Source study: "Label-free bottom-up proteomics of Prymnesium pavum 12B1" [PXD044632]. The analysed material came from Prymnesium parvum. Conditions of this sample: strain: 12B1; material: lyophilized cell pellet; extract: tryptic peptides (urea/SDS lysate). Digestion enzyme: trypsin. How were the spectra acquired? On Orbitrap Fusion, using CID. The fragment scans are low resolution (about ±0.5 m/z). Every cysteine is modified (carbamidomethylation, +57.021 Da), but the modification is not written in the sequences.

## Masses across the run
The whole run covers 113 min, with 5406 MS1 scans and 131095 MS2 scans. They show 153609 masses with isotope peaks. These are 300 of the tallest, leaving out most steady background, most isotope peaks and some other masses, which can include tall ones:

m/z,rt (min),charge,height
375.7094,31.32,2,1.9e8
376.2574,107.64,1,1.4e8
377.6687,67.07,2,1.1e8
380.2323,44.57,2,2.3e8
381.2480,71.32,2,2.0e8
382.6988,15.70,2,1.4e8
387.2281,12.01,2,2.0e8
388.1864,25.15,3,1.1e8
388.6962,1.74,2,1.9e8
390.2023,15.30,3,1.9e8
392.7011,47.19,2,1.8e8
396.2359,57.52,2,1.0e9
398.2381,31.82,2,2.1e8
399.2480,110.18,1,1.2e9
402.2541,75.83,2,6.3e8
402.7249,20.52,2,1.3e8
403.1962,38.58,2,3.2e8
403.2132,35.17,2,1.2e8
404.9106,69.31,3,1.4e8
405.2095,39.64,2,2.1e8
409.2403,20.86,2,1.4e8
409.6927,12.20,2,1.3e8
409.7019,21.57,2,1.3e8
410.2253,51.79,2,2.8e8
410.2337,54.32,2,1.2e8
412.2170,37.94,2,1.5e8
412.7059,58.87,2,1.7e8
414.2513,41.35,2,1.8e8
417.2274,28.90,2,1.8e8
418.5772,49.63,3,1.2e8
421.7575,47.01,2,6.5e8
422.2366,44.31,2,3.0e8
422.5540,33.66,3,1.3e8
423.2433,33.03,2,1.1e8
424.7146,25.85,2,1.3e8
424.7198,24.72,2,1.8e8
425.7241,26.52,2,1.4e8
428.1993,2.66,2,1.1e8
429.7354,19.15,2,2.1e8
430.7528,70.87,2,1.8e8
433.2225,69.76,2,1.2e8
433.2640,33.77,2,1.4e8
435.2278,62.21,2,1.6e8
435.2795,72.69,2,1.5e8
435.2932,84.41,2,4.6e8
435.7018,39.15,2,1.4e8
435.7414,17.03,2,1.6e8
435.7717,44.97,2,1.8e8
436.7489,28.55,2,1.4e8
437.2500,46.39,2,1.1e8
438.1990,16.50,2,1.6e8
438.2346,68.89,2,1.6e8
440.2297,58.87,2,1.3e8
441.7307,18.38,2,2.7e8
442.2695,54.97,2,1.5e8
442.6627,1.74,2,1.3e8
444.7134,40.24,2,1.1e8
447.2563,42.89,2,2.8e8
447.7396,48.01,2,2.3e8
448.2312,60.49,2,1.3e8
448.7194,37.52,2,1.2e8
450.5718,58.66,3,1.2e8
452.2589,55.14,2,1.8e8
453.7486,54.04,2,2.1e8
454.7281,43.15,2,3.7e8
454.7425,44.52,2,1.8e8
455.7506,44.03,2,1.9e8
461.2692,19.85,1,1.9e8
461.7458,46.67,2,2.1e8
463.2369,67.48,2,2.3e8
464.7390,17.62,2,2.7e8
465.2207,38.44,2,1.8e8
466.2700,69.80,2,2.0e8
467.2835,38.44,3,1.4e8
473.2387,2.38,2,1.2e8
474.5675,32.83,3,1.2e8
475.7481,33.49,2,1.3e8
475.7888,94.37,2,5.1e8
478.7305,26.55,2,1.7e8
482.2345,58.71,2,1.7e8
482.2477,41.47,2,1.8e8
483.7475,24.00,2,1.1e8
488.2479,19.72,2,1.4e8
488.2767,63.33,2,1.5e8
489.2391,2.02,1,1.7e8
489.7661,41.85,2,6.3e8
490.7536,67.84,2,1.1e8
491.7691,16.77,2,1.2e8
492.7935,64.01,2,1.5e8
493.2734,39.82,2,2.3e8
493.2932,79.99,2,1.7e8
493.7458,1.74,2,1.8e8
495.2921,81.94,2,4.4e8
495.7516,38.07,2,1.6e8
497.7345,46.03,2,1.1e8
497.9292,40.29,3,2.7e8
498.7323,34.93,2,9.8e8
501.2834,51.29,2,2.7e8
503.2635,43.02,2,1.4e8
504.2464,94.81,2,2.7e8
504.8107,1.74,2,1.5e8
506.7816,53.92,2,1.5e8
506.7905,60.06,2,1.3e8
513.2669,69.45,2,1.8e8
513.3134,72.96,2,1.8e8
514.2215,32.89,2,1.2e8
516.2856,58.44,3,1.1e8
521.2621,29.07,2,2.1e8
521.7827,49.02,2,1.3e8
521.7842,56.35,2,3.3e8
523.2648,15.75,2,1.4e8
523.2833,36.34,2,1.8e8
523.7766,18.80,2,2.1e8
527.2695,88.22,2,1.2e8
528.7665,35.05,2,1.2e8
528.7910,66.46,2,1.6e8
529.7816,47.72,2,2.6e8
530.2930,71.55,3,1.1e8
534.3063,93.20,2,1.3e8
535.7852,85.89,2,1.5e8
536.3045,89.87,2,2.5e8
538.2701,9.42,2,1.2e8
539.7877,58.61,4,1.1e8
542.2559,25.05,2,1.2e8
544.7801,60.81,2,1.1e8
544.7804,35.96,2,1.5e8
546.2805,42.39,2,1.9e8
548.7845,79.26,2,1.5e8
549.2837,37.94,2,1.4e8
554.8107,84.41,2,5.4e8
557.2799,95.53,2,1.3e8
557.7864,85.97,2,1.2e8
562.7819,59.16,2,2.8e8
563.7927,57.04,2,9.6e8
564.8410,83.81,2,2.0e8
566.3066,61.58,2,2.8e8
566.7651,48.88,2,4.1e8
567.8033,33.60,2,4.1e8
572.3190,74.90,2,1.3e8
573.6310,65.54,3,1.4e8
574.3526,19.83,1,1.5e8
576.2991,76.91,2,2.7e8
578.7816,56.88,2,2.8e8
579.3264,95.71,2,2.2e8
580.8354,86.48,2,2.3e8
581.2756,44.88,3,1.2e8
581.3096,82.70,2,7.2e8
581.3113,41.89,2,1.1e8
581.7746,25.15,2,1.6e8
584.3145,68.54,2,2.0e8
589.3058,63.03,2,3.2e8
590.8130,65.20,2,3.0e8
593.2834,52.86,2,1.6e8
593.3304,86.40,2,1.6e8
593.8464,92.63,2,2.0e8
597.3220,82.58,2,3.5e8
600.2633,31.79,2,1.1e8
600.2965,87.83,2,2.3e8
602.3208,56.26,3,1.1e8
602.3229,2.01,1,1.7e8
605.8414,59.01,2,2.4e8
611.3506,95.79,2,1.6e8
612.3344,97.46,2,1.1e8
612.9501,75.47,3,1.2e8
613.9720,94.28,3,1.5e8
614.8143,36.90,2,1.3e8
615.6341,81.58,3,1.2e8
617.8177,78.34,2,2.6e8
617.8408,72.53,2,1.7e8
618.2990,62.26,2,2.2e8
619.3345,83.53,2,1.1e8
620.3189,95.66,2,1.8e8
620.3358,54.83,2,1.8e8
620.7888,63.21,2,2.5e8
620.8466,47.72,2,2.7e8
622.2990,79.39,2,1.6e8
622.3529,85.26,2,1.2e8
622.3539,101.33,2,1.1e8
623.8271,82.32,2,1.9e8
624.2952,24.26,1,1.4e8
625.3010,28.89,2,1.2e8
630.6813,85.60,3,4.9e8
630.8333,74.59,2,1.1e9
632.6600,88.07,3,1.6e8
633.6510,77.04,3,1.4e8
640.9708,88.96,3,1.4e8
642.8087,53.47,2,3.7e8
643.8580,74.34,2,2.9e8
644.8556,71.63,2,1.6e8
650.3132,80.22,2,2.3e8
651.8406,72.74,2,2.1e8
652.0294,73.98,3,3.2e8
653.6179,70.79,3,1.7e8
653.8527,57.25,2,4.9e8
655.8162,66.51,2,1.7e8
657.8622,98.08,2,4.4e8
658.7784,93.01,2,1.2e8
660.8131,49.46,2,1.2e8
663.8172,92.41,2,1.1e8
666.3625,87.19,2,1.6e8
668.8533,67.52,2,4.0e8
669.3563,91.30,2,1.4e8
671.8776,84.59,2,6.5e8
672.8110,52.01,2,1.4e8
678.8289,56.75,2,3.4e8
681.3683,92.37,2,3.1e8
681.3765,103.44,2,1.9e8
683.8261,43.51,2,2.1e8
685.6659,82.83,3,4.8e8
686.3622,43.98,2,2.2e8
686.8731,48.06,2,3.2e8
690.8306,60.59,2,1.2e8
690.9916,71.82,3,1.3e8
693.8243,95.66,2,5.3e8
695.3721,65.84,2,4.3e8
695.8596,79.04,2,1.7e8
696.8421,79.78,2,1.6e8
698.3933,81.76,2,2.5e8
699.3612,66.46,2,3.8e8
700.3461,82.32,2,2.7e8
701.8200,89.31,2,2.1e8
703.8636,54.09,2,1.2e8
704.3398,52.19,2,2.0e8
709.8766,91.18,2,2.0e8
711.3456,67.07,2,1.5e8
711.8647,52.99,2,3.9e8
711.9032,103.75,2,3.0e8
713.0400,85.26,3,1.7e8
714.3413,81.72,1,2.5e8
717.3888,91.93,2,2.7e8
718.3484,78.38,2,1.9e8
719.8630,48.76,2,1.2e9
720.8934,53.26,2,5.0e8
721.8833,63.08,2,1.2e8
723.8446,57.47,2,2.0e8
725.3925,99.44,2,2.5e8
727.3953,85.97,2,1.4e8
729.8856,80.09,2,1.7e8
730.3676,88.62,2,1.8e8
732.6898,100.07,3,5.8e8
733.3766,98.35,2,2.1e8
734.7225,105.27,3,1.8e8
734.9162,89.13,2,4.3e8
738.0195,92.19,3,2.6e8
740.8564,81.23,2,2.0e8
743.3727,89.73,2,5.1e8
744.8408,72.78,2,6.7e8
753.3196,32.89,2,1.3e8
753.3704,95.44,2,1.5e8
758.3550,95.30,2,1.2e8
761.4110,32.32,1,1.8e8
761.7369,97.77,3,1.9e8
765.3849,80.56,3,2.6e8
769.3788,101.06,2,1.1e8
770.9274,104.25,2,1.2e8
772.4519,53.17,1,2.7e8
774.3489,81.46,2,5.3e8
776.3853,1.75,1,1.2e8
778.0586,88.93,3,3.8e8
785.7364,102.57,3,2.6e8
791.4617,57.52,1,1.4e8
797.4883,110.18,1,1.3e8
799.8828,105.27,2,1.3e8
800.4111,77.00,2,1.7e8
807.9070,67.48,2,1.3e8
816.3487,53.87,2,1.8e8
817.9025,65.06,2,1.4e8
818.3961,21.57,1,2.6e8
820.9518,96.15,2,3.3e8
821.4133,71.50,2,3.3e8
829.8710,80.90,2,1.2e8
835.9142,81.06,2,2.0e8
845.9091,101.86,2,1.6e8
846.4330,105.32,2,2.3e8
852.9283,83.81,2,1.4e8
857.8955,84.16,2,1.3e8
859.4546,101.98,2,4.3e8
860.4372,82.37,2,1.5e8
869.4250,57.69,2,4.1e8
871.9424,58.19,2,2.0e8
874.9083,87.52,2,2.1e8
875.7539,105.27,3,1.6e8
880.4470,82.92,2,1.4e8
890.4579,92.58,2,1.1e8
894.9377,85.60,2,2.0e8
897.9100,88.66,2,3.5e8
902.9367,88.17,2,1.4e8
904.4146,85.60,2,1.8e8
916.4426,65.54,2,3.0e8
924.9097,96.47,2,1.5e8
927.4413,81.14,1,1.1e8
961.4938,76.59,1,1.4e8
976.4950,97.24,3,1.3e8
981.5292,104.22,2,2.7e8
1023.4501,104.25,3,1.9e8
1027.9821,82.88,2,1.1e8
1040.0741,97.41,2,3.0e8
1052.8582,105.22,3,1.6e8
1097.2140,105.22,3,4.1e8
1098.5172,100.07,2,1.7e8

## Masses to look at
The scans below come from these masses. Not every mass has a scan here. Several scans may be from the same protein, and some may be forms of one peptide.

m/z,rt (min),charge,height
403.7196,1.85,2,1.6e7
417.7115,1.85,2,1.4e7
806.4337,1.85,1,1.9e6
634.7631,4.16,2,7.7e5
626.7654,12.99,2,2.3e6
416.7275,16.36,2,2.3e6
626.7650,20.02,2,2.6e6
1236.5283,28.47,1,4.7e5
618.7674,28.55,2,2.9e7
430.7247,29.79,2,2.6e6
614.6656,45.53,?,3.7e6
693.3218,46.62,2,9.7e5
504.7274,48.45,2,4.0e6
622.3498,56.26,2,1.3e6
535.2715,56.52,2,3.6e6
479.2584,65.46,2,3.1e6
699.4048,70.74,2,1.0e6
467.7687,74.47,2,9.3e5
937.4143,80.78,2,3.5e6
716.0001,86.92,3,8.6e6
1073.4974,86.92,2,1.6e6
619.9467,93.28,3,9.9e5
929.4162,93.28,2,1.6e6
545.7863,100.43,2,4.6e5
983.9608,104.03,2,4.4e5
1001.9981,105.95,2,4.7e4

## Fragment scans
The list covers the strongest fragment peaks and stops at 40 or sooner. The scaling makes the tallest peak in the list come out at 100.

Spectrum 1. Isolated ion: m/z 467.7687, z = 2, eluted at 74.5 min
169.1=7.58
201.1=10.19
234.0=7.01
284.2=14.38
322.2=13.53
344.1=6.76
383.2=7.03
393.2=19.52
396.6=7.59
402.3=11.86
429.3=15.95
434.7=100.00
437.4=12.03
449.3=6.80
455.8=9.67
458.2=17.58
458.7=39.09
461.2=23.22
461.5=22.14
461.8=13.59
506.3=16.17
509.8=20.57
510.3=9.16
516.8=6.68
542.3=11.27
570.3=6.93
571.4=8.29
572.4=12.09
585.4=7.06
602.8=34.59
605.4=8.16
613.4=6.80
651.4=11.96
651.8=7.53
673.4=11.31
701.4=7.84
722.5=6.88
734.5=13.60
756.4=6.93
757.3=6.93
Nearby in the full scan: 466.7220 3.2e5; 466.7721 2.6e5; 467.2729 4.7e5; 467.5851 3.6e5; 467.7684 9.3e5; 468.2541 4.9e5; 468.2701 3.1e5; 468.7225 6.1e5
Top hit: LSEVLAFR
Confidence in the match: secure
Source protein: Cytoplasmic dynein 2 heavy chain 1 (AB1Y20_007328, A0AB34IUW1)
Fragment matches:
- b2, 201.1
- y2, 322.2
- y3, 393.2
- b4, 429.3
- precursor-H2O++, 458.7
- y4, 506.3
- b5, 542.3
- a6, 585.4
- y5, 605.4
- b6, 613.4
- y6, 734.5

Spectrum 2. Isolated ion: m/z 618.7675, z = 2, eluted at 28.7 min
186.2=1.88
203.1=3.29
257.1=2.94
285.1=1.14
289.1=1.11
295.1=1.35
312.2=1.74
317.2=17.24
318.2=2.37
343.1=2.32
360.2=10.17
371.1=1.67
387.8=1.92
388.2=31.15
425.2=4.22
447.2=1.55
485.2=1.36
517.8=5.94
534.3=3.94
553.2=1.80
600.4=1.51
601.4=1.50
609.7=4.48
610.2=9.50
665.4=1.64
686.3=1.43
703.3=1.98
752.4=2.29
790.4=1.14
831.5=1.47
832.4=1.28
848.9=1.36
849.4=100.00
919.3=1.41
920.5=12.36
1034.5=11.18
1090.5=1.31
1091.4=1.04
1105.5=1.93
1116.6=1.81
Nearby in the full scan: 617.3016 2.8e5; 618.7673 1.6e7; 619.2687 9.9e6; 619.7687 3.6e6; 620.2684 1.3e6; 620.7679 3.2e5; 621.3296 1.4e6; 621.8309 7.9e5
Top hit: MANAPSMSEGNK
Confidence in the match: secure
Source protein: Uncharacterized protein (AB1Y20_011051, A0AB34IKP1)
Fragment matches:
- b2, 203.1
- b3, 317.2
- a4, 360.2
- b4, 388.2
- y8++, 425.2
- y4, 447.2
- y10++, 517.8
- y5, 534.3
- precursor-H2O++, 609.7
- b7, 703.3
- y7, 752.4
- y8, 849.4
- y9, 920.5
- y10, 1034.5
- b11, 1090.5
- b11 iso1, 1091.4

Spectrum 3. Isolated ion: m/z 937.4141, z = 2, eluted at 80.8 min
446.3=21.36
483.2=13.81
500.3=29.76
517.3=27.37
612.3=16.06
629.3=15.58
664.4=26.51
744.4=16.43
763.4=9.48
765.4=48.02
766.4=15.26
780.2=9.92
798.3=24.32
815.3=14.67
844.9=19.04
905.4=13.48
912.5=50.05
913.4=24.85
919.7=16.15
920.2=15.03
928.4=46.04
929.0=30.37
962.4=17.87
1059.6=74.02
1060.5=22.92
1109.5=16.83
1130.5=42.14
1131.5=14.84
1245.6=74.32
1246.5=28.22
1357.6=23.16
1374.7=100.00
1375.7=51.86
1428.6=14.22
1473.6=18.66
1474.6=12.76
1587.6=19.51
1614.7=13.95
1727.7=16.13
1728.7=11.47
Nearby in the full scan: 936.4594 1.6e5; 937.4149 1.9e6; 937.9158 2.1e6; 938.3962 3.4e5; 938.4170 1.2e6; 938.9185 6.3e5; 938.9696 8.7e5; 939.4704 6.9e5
Top hit: NATNVEDAFM(+15.99)TM(+15.99)AGEIK
Confidence in the match: secure
Source protein: Uncharacterized protein (AB1Y20_011051, A0AB34IKP1)
Fragment matches:
- y4, 446.3
- b5-NH3, 483.2
- b5, 500.3
- y5, 517.3
- b6-NH3, 612.3
- b6, 629.3
- y6, 664.4
- b7, 744.4
- y7, 765.4
- y7 iso1, 766.4
- b8-NH3, 798.3
- b8, 815.3
- y15++, 844.9
- y8, 912.5
- y8 iso1, 913.4
- precursor-H2O++, 928.4
- b9, 962.4
- y9, 1059.6
- y9 iso1, 1060.5
- b10, 1109.5
- y10, 1130.5
- y10 iso1, 1131.5
- y11, 1245.6
- y11 iso1, 1246.5
- b12, 1357.6
- y12, 1374.7
- y12 iso1, 1375.7
- b13, 1428.6
- y13, 1473.6
- y13 iso1, 1474.6
- y14, 1587.6
- b15, 1614.7
- b16, 1727.7
- b16 iso1, 1728.7

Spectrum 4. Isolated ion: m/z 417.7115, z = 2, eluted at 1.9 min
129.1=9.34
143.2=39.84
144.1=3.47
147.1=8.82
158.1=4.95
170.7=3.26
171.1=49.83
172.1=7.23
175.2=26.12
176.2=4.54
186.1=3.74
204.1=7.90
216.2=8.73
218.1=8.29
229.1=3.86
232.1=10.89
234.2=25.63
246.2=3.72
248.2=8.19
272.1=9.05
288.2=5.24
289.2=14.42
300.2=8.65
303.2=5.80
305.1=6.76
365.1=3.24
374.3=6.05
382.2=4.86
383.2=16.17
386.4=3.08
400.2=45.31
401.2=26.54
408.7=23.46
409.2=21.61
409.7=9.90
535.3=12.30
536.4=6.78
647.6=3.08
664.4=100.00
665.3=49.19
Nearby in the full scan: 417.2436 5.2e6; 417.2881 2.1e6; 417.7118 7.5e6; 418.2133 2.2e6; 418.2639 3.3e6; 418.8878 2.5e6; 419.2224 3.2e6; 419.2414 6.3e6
Top hit: AVETESAK
Confidence in the match: secure
Source protein: Uncharacterized protein (AB1Y20_011051, A0AB34IKP1)
Fragment matches:
- y1-H2O, 129.1
- a2, 143.2
- y1, 147.1
- b2, 171.1
- y2, 218.1
- a3, 272.1
- y3-NH3, 288.2
- b3, 300.2
- y3, 305.1
- y7++, 382.2
- b4-H2O, 383.2
- precursor-H2O++, 408.7
- y5, 535.3
- y6, 664.4
- y6 iso1, 665.3

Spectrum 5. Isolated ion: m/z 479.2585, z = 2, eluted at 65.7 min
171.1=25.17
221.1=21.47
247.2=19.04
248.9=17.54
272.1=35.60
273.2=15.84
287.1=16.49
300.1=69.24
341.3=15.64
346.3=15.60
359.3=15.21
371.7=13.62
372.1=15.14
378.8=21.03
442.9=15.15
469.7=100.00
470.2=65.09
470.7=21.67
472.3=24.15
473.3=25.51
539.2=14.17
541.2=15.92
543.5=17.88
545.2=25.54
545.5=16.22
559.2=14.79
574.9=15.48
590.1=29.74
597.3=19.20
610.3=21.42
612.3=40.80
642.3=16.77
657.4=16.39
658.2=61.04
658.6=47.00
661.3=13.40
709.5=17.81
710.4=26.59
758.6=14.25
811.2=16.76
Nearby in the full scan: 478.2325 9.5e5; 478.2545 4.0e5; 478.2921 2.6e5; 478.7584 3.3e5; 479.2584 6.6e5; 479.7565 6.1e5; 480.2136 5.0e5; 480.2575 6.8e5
Top hit: IWLDAPSR
Confidence in the match: favoured
Source protein: Tyrosine-protein kinase ephrin type A/B receptor-like domain-containing protein (AB1Y20_000854, A0AB34K6J3), if the peptide is right
Fragment matches:
- a2, 272.1
- b2, 300.1
- y3, 359.3
- precursor-H2O++, 470.2
- y5, 545.2
- y6, 658.2

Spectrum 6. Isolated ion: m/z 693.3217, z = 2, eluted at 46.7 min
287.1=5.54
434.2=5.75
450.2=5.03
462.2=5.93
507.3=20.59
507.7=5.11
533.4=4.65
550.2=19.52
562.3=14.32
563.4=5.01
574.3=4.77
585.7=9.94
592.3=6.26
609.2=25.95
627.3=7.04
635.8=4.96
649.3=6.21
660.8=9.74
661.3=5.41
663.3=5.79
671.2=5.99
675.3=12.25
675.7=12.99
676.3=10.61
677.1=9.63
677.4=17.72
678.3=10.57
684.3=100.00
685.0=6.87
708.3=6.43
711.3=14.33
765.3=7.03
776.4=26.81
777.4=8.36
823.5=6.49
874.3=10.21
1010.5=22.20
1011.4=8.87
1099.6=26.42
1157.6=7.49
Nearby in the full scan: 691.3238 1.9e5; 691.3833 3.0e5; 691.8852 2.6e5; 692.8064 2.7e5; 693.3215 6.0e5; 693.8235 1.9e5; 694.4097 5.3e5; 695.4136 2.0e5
Top hit: QSAPQYGFGSSTR
Confidence in the match: secure
Source protein: Uncharacterized protein (AB1Y20_016662, A0AB34IDE2)
Fragment matches:
- b3, 287.1
- y4, 450.2
- y5, 507.3
- y10++, 550.2
- y11++, 585.7
- b6, 675.3
- precursor-H2O++, 684.3
- y7, 711.3
- y8, 874.3
- y10, 1099.6

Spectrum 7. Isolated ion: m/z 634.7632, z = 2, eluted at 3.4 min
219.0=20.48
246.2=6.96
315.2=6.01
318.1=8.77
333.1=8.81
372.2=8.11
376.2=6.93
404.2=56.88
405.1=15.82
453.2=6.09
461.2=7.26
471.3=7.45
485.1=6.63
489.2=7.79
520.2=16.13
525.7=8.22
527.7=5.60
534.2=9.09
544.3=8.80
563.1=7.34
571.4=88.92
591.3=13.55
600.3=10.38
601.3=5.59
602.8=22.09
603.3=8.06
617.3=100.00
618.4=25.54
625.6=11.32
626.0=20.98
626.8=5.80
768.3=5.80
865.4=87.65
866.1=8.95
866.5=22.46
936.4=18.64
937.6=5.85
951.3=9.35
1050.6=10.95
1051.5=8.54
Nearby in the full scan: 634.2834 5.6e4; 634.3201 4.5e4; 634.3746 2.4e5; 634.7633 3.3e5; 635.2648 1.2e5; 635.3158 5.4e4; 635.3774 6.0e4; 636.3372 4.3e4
Top hit: M(+15.99)ANAPSM(+15.99)SEGNK
Confidence in the match: secure
Source protein: Uncharacterized protein (AB1Y20_011051, A0AB34IKP1)
Fragment matches:
- b2, 219.0
- b3-H2O, 315.2
- y3, 318.1
- b3, 333.1
- a4, 376.2
- b4, 404.2
- b4 iso1, 405.1
- y10++, 525.7
- y5, 534.2
- precursor-H2O++, 626.0
- y7, 768.3
- y8, 865.4
- y9, 936.4
- y9 iso1, 937.6
- b9, 951.3
- y10, 1050.6
- y10 iso1, 1051.5

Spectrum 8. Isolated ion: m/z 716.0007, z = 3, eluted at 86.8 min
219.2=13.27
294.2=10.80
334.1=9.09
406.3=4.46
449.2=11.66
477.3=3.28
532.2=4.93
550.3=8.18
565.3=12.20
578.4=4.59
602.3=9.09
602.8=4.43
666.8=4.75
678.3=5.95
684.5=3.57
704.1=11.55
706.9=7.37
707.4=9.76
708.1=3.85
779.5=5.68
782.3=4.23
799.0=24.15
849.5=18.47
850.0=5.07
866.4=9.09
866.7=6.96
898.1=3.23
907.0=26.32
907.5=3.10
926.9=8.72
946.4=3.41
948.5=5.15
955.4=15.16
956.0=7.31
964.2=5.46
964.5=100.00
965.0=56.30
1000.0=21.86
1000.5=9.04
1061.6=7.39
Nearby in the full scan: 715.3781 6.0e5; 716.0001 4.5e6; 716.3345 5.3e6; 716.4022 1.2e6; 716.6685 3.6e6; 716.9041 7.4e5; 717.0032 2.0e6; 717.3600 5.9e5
Top hit: FADDTYTESHISTIGVDFK
Confidence in the match: secure
Source protein: Uncharacterized protein (AB1Y20_011051, A0AB34IKP1)
Fragment matches:
- b2, 219.2
- y2, 294.2
- b3, 334.1
- b4, 449.2
- b5-H2O, 532.2
- b5, 550.3
- y5, 565.3
- y11++, 602.3
- y12++, 666.8
- y6, 678.3
- b12++, 684.5
- y7, 779.5
- y14++, 799.0
- y15++ or y8-NH3, 849.5
- y8, 866.4
- y16-H2O++, 898.1
- y16++, 907.0
- b17++, 926.9
- y17-H2O++, 955.4
- y17++, 964.5
- y18++, 1000.0

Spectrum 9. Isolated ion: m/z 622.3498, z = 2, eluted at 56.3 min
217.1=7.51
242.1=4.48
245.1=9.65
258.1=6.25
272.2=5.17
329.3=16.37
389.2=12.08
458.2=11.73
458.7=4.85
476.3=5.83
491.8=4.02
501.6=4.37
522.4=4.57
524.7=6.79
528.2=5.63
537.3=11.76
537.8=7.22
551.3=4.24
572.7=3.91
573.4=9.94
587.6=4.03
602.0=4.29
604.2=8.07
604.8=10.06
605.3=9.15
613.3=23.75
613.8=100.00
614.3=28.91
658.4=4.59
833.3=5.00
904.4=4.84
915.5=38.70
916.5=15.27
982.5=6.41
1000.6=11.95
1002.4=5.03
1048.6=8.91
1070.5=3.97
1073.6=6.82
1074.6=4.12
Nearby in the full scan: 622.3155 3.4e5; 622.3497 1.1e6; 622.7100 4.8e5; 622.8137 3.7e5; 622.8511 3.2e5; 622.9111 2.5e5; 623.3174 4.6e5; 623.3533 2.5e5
Top hit: VAASPTQSLTLR
Confidence in the match: probable
Source protein: Cytoplasmic dynein 2 heavy chain 1 (AB1Y20_007328, A0AB34IUW1)
Fragment matches:
- b3, 242.1
- b4, 329.3
- y3, 389.2
- y8++, 458.2
- y10++, 537.3
- precursor-H2O++, 613.8
- precursor-NH3++, 614.3
- y8, 915.5
- y8 iso1, 916.5
- y9, 1002.4
- y10, 1073.6
- y10 iso1, 1074.6

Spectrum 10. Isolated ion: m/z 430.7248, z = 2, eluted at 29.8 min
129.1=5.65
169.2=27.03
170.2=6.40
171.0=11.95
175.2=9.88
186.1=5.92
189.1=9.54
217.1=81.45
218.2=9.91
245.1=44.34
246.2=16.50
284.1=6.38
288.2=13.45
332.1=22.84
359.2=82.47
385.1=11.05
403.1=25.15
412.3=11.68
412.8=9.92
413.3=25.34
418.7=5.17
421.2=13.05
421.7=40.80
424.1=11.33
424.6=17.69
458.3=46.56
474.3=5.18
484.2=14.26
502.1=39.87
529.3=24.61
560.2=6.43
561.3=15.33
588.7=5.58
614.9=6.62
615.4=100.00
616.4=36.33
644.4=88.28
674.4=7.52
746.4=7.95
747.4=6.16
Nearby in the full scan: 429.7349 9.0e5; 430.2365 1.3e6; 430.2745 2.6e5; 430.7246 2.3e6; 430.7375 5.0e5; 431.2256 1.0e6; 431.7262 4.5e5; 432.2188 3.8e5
Top hit: TDDAVALR
Confidence in the match: secure
Source protein: Glycerophosphocholine acyltransferase 1 (AB1Y20_018200, A0AB34JP98)
Fragment matches:
- y1, 175.2
- a2, 189.1
- b2, 217.1
- y2, 288.2
- b3, 332.1
- y3, 359.2
- b4-H2O, 385.1
- b4, 403.1
- precursor-H2O++, 421.7
- y4, 458.3
- a5, 474.3
- b5-H2O, 484.2
- b5, 502.1
- y5, 529.3
- y6, 644.4

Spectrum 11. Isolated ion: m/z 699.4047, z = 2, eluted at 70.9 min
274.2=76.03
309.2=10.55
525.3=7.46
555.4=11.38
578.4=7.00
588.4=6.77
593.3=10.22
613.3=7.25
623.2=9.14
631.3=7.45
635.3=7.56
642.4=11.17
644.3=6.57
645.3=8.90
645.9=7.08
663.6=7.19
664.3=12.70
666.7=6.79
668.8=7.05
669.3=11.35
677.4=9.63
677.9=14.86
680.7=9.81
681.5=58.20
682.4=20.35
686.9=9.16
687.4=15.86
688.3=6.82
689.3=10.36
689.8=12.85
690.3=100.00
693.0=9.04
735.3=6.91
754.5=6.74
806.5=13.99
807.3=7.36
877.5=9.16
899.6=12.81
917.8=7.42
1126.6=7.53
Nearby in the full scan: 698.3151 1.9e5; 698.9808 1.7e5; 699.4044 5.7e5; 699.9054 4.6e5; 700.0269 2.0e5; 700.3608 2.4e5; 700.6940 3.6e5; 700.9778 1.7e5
Top hit: LVQGTSIGSPVALR
Confidence in the match: probable
Source protein: Tyrosine-protein kinase ephrin type A/B receptor-like domain-containing protein (AB1Y20_000854, A0AB34K6J3)
Fragment matches:
- y5, 555.4
- y12++, 593.3
- y6, 642.4
- b7-H2O, 681.5
- b7-H2O iso1, 682.4
- precursor-H2O++, 690.3
- y9, 899.6

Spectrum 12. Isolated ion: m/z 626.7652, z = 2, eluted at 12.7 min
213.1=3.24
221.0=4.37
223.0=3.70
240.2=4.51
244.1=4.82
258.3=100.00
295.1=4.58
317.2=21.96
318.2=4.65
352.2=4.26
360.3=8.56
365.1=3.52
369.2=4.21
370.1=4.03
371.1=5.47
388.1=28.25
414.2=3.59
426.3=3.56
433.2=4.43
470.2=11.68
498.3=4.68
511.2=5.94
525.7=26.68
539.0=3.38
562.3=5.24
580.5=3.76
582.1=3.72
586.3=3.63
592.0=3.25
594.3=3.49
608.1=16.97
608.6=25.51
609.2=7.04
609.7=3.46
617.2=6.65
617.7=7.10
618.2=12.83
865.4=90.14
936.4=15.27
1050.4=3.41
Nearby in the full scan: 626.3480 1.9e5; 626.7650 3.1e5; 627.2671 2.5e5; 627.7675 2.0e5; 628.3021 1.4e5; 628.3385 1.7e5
Relative to scan 7, this peptide measures about 16.00 Da lighter. Shared peaks include that scan's y3, y8, y9, y10 and y10++. Shifted by that mass: that scan's b3 to 317.2, b4 to 388.1.
Top hit: MANAPSM(+15.99)SEGNK
Confidence in the match: probable
Source protein: Uncharacterized protein (AB1Y20_011051, A0AB34IKP1)
Fragment matches:
- y2-NH3, 244.1
- b3, 317.2
- y3, 318.2
- a4, 360.3
- b4-NH3, 371.1
- b4, 388.1
- y8++, 433.2
- y10++, 525.7
- y8, 865.4
- y9, 936.4
- y10, 1050.4

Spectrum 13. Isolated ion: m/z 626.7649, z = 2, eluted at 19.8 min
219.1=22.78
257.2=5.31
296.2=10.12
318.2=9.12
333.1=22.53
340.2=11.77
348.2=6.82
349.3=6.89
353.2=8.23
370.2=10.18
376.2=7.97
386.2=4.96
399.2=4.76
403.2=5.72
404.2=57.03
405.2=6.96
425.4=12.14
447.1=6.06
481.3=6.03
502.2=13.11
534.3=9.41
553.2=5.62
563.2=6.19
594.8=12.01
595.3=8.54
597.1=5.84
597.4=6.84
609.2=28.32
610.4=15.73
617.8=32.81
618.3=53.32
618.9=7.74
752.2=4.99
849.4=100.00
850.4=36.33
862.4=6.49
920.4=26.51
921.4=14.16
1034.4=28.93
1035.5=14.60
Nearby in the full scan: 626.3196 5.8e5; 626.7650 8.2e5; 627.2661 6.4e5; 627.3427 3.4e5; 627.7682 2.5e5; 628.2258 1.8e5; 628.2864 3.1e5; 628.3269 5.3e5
Compared with scan 7, this peptide measures about 16.00 Da lighter. The peaks in common include scan 7's b2, b3, b4, y3 and y5. Shifted by that mass: that scan's y7 to 752.2, y8 to 849.4, y9 to 920.4, y10 to 1034.4.
Top hit: M(+15.99)ANAPSMSEGNK
Confidence in the match: secure
Source protein: Uncharacterized protein (AB1Y20_011051, A0AB34IKP1)
Fragment matches:
- b2, 219.1
- y3, 318.2
- b3, 333.1
- a4, 376.2
- b4-H2O, 386.2
- b4, 404.2
- b4 iso1, 405.2
- y8++, 425.4
- y4, 447.1
- y5, 534.3
- y11++, 553.2
- precursor-H2O++, 617.8
- y7, 752.2
- y8, 849.4
- y8 iso1, 850.4
- y9, 920.4
- y9 iso1, 921.4
- y10, 1034.4
- y10 iso1, 1035.5

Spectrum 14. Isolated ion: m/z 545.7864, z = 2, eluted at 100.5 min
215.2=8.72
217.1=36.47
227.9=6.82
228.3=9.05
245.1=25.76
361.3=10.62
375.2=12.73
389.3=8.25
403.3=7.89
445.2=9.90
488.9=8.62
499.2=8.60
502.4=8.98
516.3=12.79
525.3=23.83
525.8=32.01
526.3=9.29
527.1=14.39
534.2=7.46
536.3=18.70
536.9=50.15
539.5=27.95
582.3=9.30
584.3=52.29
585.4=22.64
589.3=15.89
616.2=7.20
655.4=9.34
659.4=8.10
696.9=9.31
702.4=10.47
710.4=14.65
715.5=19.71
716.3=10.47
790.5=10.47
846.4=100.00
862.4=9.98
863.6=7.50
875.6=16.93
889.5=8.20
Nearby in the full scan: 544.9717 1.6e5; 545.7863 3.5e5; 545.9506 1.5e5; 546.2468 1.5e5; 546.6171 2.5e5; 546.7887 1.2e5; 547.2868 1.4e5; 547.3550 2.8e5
Top hit: MLGSLDLWR
Confidence in the match: probable
Source protein: Cytoplasmic dynein 2 heavy chain 1 (AB1Y20_007328, A0AB34IUW1)
Fragment matches:
- a2, 217.1
- b2, 245.1
- y2, 361.3
- b4, 389.3
- b5, 502.4
- precursor-H2O++, 536.9
- y4, 589.3
- y5, 702.4
- y7, 846.4

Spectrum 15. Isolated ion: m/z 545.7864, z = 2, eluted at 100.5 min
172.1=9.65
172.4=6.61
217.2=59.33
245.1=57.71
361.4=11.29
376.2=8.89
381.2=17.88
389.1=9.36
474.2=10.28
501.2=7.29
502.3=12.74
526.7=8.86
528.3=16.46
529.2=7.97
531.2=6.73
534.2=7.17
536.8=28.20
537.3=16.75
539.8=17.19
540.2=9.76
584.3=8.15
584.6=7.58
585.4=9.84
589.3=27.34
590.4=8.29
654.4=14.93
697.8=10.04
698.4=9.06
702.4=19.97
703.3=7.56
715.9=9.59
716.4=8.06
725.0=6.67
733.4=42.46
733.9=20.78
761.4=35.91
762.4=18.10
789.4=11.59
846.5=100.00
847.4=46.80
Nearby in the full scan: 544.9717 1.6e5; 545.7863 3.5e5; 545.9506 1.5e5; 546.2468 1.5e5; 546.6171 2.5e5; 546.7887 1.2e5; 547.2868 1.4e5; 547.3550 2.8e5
The same precursor as scan 14 and at about the same time. The peaks in common include scan 14's b2, b4, b5, y2, y4, y5 and y7.
Top hit: MLGSLDLWR
Confidence in the match: secure
Source protein: Cytoplasmic dynein 2 heavy chain 1 (AB1Y20_007328, A0AB34IUW1)
Fragment matches:
- a2, 217.2
- b2, 245.1
- y2, 361.4
- b4, 389.1
- y3, 474.2
- b5, 502.3
- precursor-H2O++, 536.8
- y4, 589.3
- y4 iso1, 590.4
- y5, 702.4
- y5 iso1, 703.3
- y6, 789.4
- y7, 846.5
- y7 iso1, 847.4

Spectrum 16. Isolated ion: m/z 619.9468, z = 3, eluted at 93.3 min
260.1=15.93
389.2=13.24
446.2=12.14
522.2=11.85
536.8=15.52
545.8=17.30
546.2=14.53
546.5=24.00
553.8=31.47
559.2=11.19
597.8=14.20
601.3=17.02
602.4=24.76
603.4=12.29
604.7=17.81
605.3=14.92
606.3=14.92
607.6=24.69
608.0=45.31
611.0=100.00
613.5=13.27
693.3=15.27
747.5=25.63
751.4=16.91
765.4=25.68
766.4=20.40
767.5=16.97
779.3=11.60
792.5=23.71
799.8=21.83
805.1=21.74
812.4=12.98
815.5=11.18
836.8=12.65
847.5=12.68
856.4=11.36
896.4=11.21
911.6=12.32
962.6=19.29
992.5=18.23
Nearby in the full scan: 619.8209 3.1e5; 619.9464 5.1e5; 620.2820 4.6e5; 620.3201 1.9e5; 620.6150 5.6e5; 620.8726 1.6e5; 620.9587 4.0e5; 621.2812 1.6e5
Compared with scan 3, this peptide measures about 16.00 Da lighter. Recurring here: that scan's b8, b9, y4 and y7. Moved by the same mass, divided by the ion's charge: scan 3's y8 to 896.4, y15++ to 836.8.
Top hit: NATNVEDAFMTM(+15.99)AGEIK
Confidence in the match: probable
Source protein: Uncharacterized protein (AB1Y20_011051, A0AB34IKP1)
Fragment matches:
- y2, 260.1
- y3, 389.2
- y4, 446.2
- y9++, 522.2
- b11++, 597.8
- y7-H2O, 747.5
- y7, 765.4
- b15++, 799.8
- b8, 815.5
- y15++, 836.8
- b16-H2O++, 847.5
- b16++, 856.4
- y8, 896.4
- b9, 962.6

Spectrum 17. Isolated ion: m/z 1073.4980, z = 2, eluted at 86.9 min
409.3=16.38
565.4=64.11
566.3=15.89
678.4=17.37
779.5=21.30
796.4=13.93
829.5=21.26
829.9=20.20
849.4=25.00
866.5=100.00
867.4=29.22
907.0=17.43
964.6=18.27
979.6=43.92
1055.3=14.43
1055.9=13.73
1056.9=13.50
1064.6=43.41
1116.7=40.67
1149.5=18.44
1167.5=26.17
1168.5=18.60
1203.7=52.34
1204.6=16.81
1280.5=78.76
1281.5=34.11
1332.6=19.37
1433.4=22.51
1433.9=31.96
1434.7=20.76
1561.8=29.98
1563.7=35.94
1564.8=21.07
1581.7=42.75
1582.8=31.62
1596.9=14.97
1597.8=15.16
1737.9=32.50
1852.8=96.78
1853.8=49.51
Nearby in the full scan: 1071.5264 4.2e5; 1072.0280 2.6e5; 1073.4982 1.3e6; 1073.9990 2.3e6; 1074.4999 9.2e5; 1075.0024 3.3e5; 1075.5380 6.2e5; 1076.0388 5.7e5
Same neutral mass as scan 8, in a different charge state and at about the same time. Shared peaks include scan 8's y5, y6, y7, y8, y16++ and y17++.
Top hit: FADDTYTESHISTIGVDFK
Confidence in the match: secure
Source protein: Uncharacterized protein (AB1Y20_011051, A0AB34IKP1)
Fragment matches:
- y3, 409.3
- y5, 565.4
- y5 iso1, 566.3
- y6, 678.4
- y7, 779.5
- b7-H2O, 796.4
- y15++ or y8-NH3, 849.4
- y8, 866.5
- y8 iso1, 867.4
- y16++, 907.0
- y17++, 964.6
- y9, 979.6
- precursor-H2O++, 1064.6
- y10, 1116.7
- b10-H2O, 1149.5
- b10, 1167.5
- b10 iso1, 1168.5
- y11, 1203.7
- y11 iso1, 1204.6
- b11, 1280.5
- b11 iso1, 1281.5
- y12, 1332.6
- y13, 1433.9
- y13 iso1, 1434.7
- b14-H2O, 1563.7
- b14-H2O iso1, 1564.8
- b14, 1581.7
- b14 iso1, 1582.8
- y14, 1596.9
- y14 iso1, 1597.8
- b16, 1737.9
- b17, 1852.8
- b17 iso1, 1853.8

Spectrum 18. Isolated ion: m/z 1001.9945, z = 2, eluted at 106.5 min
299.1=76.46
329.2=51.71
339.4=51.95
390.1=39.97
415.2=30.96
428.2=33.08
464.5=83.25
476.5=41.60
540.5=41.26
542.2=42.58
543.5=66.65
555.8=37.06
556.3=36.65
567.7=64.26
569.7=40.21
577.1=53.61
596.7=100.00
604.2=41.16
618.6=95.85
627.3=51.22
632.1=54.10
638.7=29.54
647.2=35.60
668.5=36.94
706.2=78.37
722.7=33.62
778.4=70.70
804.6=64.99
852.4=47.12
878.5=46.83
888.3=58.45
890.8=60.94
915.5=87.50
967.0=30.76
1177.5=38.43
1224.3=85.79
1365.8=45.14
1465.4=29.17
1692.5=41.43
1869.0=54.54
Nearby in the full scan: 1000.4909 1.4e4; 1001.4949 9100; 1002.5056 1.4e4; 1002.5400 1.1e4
Top hit: unassigned

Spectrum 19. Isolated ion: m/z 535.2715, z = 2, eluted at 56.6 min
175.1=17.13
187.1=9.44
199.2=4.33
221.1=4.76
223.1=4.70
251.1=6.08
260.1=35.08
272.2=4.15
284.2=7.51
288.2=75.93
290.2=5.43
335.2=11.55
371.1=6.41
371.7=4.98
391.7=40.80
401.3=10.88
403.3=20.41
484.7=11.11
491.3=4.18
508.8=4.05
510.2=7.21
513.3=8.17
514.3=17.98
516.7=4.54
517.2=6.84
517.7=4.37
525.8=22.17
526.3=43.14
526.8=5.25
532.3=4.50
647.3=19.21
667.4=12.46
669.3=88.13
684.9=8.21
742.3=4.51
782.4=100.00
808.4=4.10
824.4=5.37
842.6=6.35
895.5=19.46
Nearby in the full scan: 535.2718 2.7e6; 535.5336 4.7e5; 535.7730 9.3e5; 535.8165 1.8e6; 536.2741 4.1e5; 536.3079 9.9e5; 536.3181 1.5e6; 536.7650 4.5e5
Top hit: TWLHEIDR
Confidence in the match: secure
Source protein: Uncharacterized protein (AB1Y20_011051, A0AB34IKP1)
Fragment matches:
- y1, 175.1
- a2, 260.1
- y2-H2O, 272.2
- b2, 288.2
- y2, 290.2
- y5++, 335.2
- y6++, 391.7
- b3, 401.3
- y3, 403.3
- y7++, 484.7
- a4, 510.2
- y4-H2O, 514.3
- precursor-H2O++, 526.3
- y4, 532.3
- b5, 667.4
- y5, 669.3
- y6, 782.4
- b7, 895.5

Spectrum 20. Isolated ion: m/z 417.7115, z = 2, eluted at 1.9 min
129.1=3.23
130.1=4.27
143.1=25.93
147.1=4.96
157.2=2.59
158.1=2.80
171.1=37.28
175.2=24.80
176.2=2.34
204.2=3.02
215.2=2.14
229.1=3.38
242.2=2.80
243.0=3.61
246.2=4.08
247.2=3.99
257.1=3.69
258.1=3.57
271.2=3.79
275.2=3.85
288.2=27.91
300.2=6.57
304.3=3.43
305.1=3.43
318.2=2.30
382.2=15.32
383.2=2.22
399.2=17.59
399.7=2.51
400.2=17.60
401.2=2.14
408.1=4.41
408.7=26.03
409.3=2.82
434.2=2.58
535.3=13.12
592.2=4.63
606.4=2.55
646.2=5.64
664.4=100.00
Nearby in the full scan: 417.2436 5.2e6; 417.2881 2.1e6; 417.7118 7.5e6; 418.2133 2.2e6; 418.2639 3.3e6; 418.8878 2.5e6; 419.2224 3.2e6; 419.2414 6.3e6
The same precursor as scan 4 and at about the same time. The peaks in common include scan 4's b2, b3, y1, y3, y5, y6 and y7++.
Top hit: AVETESAK
Confidence in the match: secure
Source protein: Uncharacterized protein (AB1Y20_011051, A0AB34IKP1)
Fragment matches:
- y1-H2O, 129.1
- y1-NH3, 130.1
- a2, 143.1
- y1, 147.1
- b2, 171.1
- y3-NH3, 288.2
- b3, 300.2
- y3, 305.1
- y7++, 382.2
- precursor-H2O++, 408.7
- y4, 434.2
- y5, 535.3
- y6, 664.4

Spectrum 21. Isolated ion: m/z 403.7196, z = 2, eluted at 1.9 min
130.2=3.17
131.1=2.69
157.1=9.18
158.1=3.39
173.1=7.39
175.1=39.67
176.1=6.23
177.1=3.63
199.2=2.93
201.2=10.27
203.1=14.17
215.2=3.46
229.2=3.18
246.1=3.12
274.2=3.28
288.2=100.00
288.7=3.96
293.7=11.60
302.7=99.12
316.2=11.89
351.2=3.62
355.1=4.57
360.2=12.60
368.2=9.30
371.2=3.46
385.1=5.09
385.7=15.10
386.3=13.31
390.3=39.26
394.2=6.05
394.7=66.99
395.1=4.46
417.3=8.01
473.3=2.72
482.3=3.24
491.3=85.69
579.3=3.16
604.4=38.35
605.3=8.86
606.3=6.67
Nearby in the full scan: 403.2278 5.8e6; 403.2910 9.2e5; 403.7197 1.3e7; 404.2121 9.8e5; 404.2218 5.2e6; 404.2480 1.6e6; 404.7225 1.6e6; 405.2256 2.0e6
Top hit: SDLTSKR
Confidence in the match: secure
Source protein: Uncharacterized protein (AB1Y20_011051, A0AB34IKP1)
Fragment matches:
- y1-H2O, 157.1
- y1 or a2, 175.1
- b2, 203.1
- y4++, 246.1
- a3, 288.2
- y5-H2O++, 293.7
- y5++, 302.7
- b3, 316.2
- y6++, 360.2
- y3, 390.3
- precursor-H2O++, 394.7
- b4, 417.3
- y4-H2O, 473.3
- y4, 491.3
- y5, 604.4
- y5 iso1, 605.3

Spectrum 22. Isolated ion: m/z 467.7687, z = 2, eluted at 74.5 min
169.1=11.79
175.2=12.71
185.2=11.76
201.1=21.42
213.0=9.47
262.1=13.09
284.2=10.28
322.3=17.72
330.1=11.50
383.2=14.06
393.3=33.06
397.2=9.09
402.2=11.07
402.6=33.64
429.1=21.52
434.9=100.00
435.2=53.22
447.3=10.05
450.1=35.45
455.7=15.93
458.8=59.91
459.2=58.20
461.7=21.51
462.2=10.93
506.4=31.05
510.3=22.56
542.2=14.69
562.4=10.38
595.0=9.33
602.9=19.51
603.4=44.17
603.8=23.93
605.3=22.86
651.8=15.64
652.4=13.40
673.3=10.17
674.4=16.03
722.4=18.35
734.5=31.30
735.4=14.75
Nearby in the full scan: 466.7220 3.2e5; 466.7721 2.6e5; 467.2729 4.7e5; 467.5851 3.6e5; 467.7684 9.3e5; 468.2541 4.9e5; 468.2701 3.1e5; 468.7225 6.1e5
The same precursor as scan 1 and at about the same time. The peaks in common include scan 1's b2, b4, b5, y2, y3, y4, y5 and y6.
Top hit: LSEVLAFR
Confidence in the match: secure
Source protein: Cytoplasmic dynein 2 heavy chain 1 (AB1Y20_007328, A0AB34IUW1)
Fragment matches:
- y1, 175.2
- b2, 201.1
- y2, 322.3
- b3, 330.1
- y3, 393.3
- b4, 429.1
- precursor-H2O++, 458.8
- y4, 506.4
- b5, 542.2
- y5, 605.3
- y6, 734.5
- y6 iso1, 735.4

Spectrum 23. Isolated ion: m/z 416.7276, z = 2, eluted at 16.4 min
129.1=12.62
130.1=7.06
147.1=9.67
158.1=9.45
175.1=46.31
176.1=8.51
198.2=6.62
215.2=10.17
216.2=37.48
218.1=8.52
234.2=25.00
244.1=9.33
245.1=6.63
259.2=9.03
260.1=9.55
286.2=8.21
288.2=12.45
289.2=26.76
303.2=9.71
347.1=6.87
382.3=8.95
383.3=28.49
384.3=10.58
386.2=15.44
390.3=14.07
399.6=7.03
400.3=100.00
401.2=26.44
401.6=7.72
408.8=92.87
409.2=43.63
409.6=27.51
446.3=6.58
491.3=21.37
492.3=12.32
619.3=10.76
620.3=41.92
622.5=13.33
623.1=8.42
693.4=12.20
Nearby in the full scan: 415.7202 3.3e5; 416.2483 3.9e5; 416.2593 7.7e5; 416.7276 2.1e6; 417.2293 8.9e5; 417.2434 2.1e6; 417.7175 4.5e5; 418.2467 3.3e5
Top hit: KSSPTNAK
Confidence in the match: uncertain
Source protein: Ubiquitin-like protease family profile domain-containing protein (AB1Y20_012042, A0AB34IQ35), if the peptide is right
Fragment matches:
- y1-H2O, 129.1
- y1, 147.1
- b2-H2O, 198.2
- b2, 216.2
- y2, 218.1
- b3-NH3, 286.2
- b3, 303.2
- b4-H2O, 382.3
- b4-NH3, 383.3
- b4-NH3 iso1, 384.3
- b4, 400.3
- b4 iso1, 401.2

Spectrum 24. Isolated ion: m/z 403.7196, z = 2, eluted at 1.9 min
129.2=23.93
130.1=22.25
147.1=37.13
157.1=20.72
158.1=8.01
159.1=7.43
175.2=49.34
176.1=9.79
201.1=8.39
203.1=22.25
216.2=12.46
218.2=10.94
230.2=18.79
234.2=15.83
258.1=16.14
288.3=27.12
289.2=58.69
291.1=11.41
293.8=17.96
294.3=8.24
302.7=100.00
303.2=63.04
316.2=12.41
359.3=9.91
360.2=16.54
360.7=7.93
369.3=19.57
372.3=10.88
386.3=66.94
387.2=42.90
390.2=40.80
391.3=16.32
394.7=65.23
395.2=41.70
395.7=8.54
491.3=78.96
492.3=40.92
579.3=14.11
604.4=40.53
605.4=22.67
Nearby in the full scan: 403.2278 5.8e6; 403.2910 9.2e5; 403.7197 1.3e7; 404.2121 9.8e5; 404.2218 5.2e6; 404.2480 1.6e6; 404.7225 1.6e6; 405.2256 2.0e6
The same precursor as scan 21 and at about the same time. Recurring here: that scan's b2, b3, y3, y4, y5, y5++ and y6++.
Top hit: SDLTSKR
Confidence in the match: secure
Source protein: Uncharacterized protein (AB1Y20_011051, A0AB34IKP1)
Fragment matches:
- y1-H2O, 157.1
- y1, 175.2
- b2, 203.1
- y5++, 302.7
- y2, 303.2
- b3, 316.2
- y6++, 360.2
- y3-H2O, 372.3
- y3, 390.2
- precursor-H2O++, 394.7
- y4, 491.3
- y5, 604.4

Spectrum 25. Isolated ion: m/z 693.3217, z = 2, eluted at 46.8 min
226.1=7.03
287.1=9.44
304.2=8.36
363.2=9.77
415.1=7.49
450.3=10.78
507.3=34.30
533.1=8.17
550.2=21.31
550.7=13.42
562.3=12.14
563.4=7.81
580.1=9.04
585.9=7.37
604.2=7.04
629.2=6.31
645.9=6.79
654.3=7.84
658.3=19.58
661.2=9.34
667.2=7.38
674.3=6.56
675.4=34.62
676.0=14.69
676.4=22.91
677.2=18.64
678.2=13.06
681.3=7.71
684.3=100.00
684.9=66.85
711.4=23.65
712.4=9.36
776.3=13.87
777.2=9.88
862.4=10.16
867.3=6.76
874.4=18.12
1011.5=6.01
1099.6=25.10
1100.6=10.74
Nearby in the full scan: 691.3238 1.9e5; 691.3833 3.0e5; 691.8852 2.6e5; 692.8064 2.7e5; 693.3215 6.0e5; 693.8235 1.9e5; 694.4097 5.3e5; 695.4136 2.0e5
Same precursor as scan 6 and at about the same time. Recurring here: scan 6's b6, y4, y5, y7, y8, y10, y10++ and y11++.
Top hit: QSAPQYGFGSSTR
Confidence in the match: secure
Source protein: Uncharacterized protein (AB1Y20_016662, A0AB34IDE2)
Fragment matches:
- b3, 287.1
- y3, 363.2
- y4, 450.3
- y5, 507.3
- y10++, 550.2
- y11++, 585.9
- y12++, 629.2
- y6, 654.3
- b6-NH3, 658.3
- b6, 675.4
- precursor-H2O++, 684.3
- y7, 711.4
- y7 iso1, 712.4
- b8-NH3, 862.4
- y8, 874.4
- y10, 1099.6
- y10 iso1, 1100.6

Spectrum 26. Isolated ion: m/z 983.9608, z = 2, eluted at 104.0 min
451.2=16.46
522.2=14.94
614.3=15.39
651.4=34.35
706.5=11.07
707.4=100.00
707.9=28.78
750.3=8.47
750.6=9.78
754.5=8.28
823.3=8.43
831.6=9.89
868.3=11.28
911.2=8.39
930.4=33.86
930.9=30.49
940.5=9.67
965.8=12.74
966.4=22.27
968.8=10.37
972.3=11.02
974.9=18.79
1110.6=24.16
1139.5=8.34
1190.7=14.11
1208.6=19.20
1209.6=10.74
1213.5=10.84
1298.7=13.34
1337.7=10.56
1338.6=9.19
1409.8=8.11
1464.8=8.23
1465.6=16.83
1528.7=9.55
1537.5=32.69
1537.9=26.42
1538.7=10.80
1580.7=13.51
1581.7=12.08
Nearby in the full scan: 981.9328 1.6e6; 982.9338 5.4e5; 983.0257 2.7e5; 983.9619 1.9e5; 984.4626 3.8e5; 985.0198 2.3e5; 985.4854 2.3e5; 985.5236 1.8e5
Top hit: STVVDQEDDDLVEAYLR
Confidence in the match: secure
Source protein: Tyrosine-protein kinase ephrin type A/B receptor-like domain-containing protein (AB1Y20_000854, A0AB34K6J3)
Fragment matches:
- y3, 451.2
- y4, 522.2
- y5, 651.4
- y6, 750.3
- y16++, 940.5
- b9-NH3, 972.3
- precursor-H2O++, 974.9
- y10, 1208.6
- y10 iso1, 1209.6
- y11, 1337.7
- y11 iso1, 1338.6
- y12, 1465.6
- y13, 1580.7
- y13 iso1, 1581.7

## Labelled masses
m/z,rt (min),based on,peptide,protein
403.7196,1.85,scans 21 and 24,SDLTSKR,Uncharacterized protein (A0AB34IKP1)
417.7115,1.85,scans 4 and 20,AVETESAK,Uncharacterized protein (A0AB34IKP1)
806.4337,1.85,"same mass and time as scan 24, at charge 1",SDLTSKR,Uncharacterized protein (A0AB34IKP1)
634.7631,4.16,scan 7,M(+15.99)ANAPSM(+15.99)SEGNK,Uncharacterized protein (A0AB34IKP1)
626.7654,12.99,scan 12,MANAPSM(+15.99)SEGNK,Uncharacterized protein (A0AB34IKP1)
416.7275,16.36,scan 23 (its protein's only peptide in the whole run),KSSPTNAK (uncertain),"Ubiquitin-like protease family profile domain-containing protein (A0AB34IQ35), if the peptide is right (rests on one peptide)"
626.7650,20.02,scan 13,M(+15.99)ANAPSMSEGNK,Uncharacterized protein (A0AB34IKP1)
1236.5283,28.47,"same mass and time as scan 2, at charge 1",MANAPSMSEGNK,Uncharacterized protein (A0AB34IKP1)
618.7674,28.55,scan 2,MANAPSMSEGNK,Uncharacterized protein (A0AB34IKP1)
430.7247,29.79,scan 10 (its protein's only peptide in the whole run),TDDAVALR,Glycerophosphocholine acyltransferase 1 (A0AB34JP98) (rests on one peptide)
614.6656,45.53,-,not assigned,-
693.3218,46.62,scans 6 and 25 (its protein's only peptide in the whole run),QSAPQYGFGSSTR,Uncharacterized protein (A0AB34IDE2) (rests on one peptide)
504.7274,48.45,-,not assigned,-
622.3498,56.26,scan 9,VAASPTQSLTLR,Cytoplasmic dynein 2 heavy chain 1 (A0AB34IUW1)
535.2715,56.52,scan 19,TWLHEIDR,Uncharacterized protein (A0AB34IKP1)
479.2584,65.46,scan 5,IWLDAPSR (uncertain),"Tyrosine-protein kinase ephrin type A/B receptor-like domain-containing protein (A0AB34K6J3), if the peptide is right"
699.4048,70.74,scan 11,LVQGTSIGSPVALR,Tyrosine-protein kinase ephrin type A/B receptor-like domain-containing protein (A0AB34K6J3)
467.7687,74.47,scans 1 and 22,LSEVLAFR,Cytoplasmic dynein 2 heavy chain 1 (A0AB34IUW1)
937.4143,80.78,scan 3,NATNVEDAFM(+15.99)TM(+15.99)AGEIK,Uncharacterized protein (A0AB34IKP1)
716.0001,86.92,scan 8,FADDTYTESHISTIGVDFK,Uncharacterized protein (A0AB34IKP1)
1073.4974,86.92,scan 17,FADDTYTESHISTIGVDFK,Uncharacterized protein (A0AB34IKP1)
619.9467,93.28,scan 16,NATNVEDAFMTM(+15.99)AGEIK,Uncharacterized protein (A0AB34IKP1)
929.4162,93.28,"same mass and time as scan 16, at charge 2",NATNVEDAFMTM(+15.99)AGEIK,Uncharacterized protein (A0AB34IKP1)
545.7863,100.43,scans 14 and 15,MLGSLDLWR,Cytoplasmic dynein 2 heavy chain 1 (A0AB34IUW1)
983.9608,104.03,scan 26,STVVDQEDDDLVEAYLR,Tyrosine-protein kinase ephrin type A/B receptor-like domain-containing protein (A0AB34K6J3)
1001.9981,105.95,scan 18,not assigned,-

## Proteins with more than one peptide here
- Scans 1, 9, 14, 15 and 22: 3 peptides of Cytoplasmic dynein 2 heavy chain 1 (AB1Y20_007328, A0AB34IUW1). These scans cover residues 269-277, 330-337 and 2571-2582 of its 4298 residues.
- Scans 2, 3, 4, 7, 8, 12, 13, 16, 17, 19, 20, 21 and 24: 6 peptides of Uncharacterized protein (AB1Y20_011051, A0AB34IKP1). These scans cover residues 64-82, 137-144, 159-173, 190-206 and 209-220 of its 238 residues.
- Scans 11 and 26: 2 peptides of Tyrosine-protein kinase ephrin type A/B receptor-like domain-containing protein (AB1Y20_000854, A0AB34K6J3). These scans cover residues 571-584 and 2389-2405 of its 2420 residues. Scan 5 may belong here too.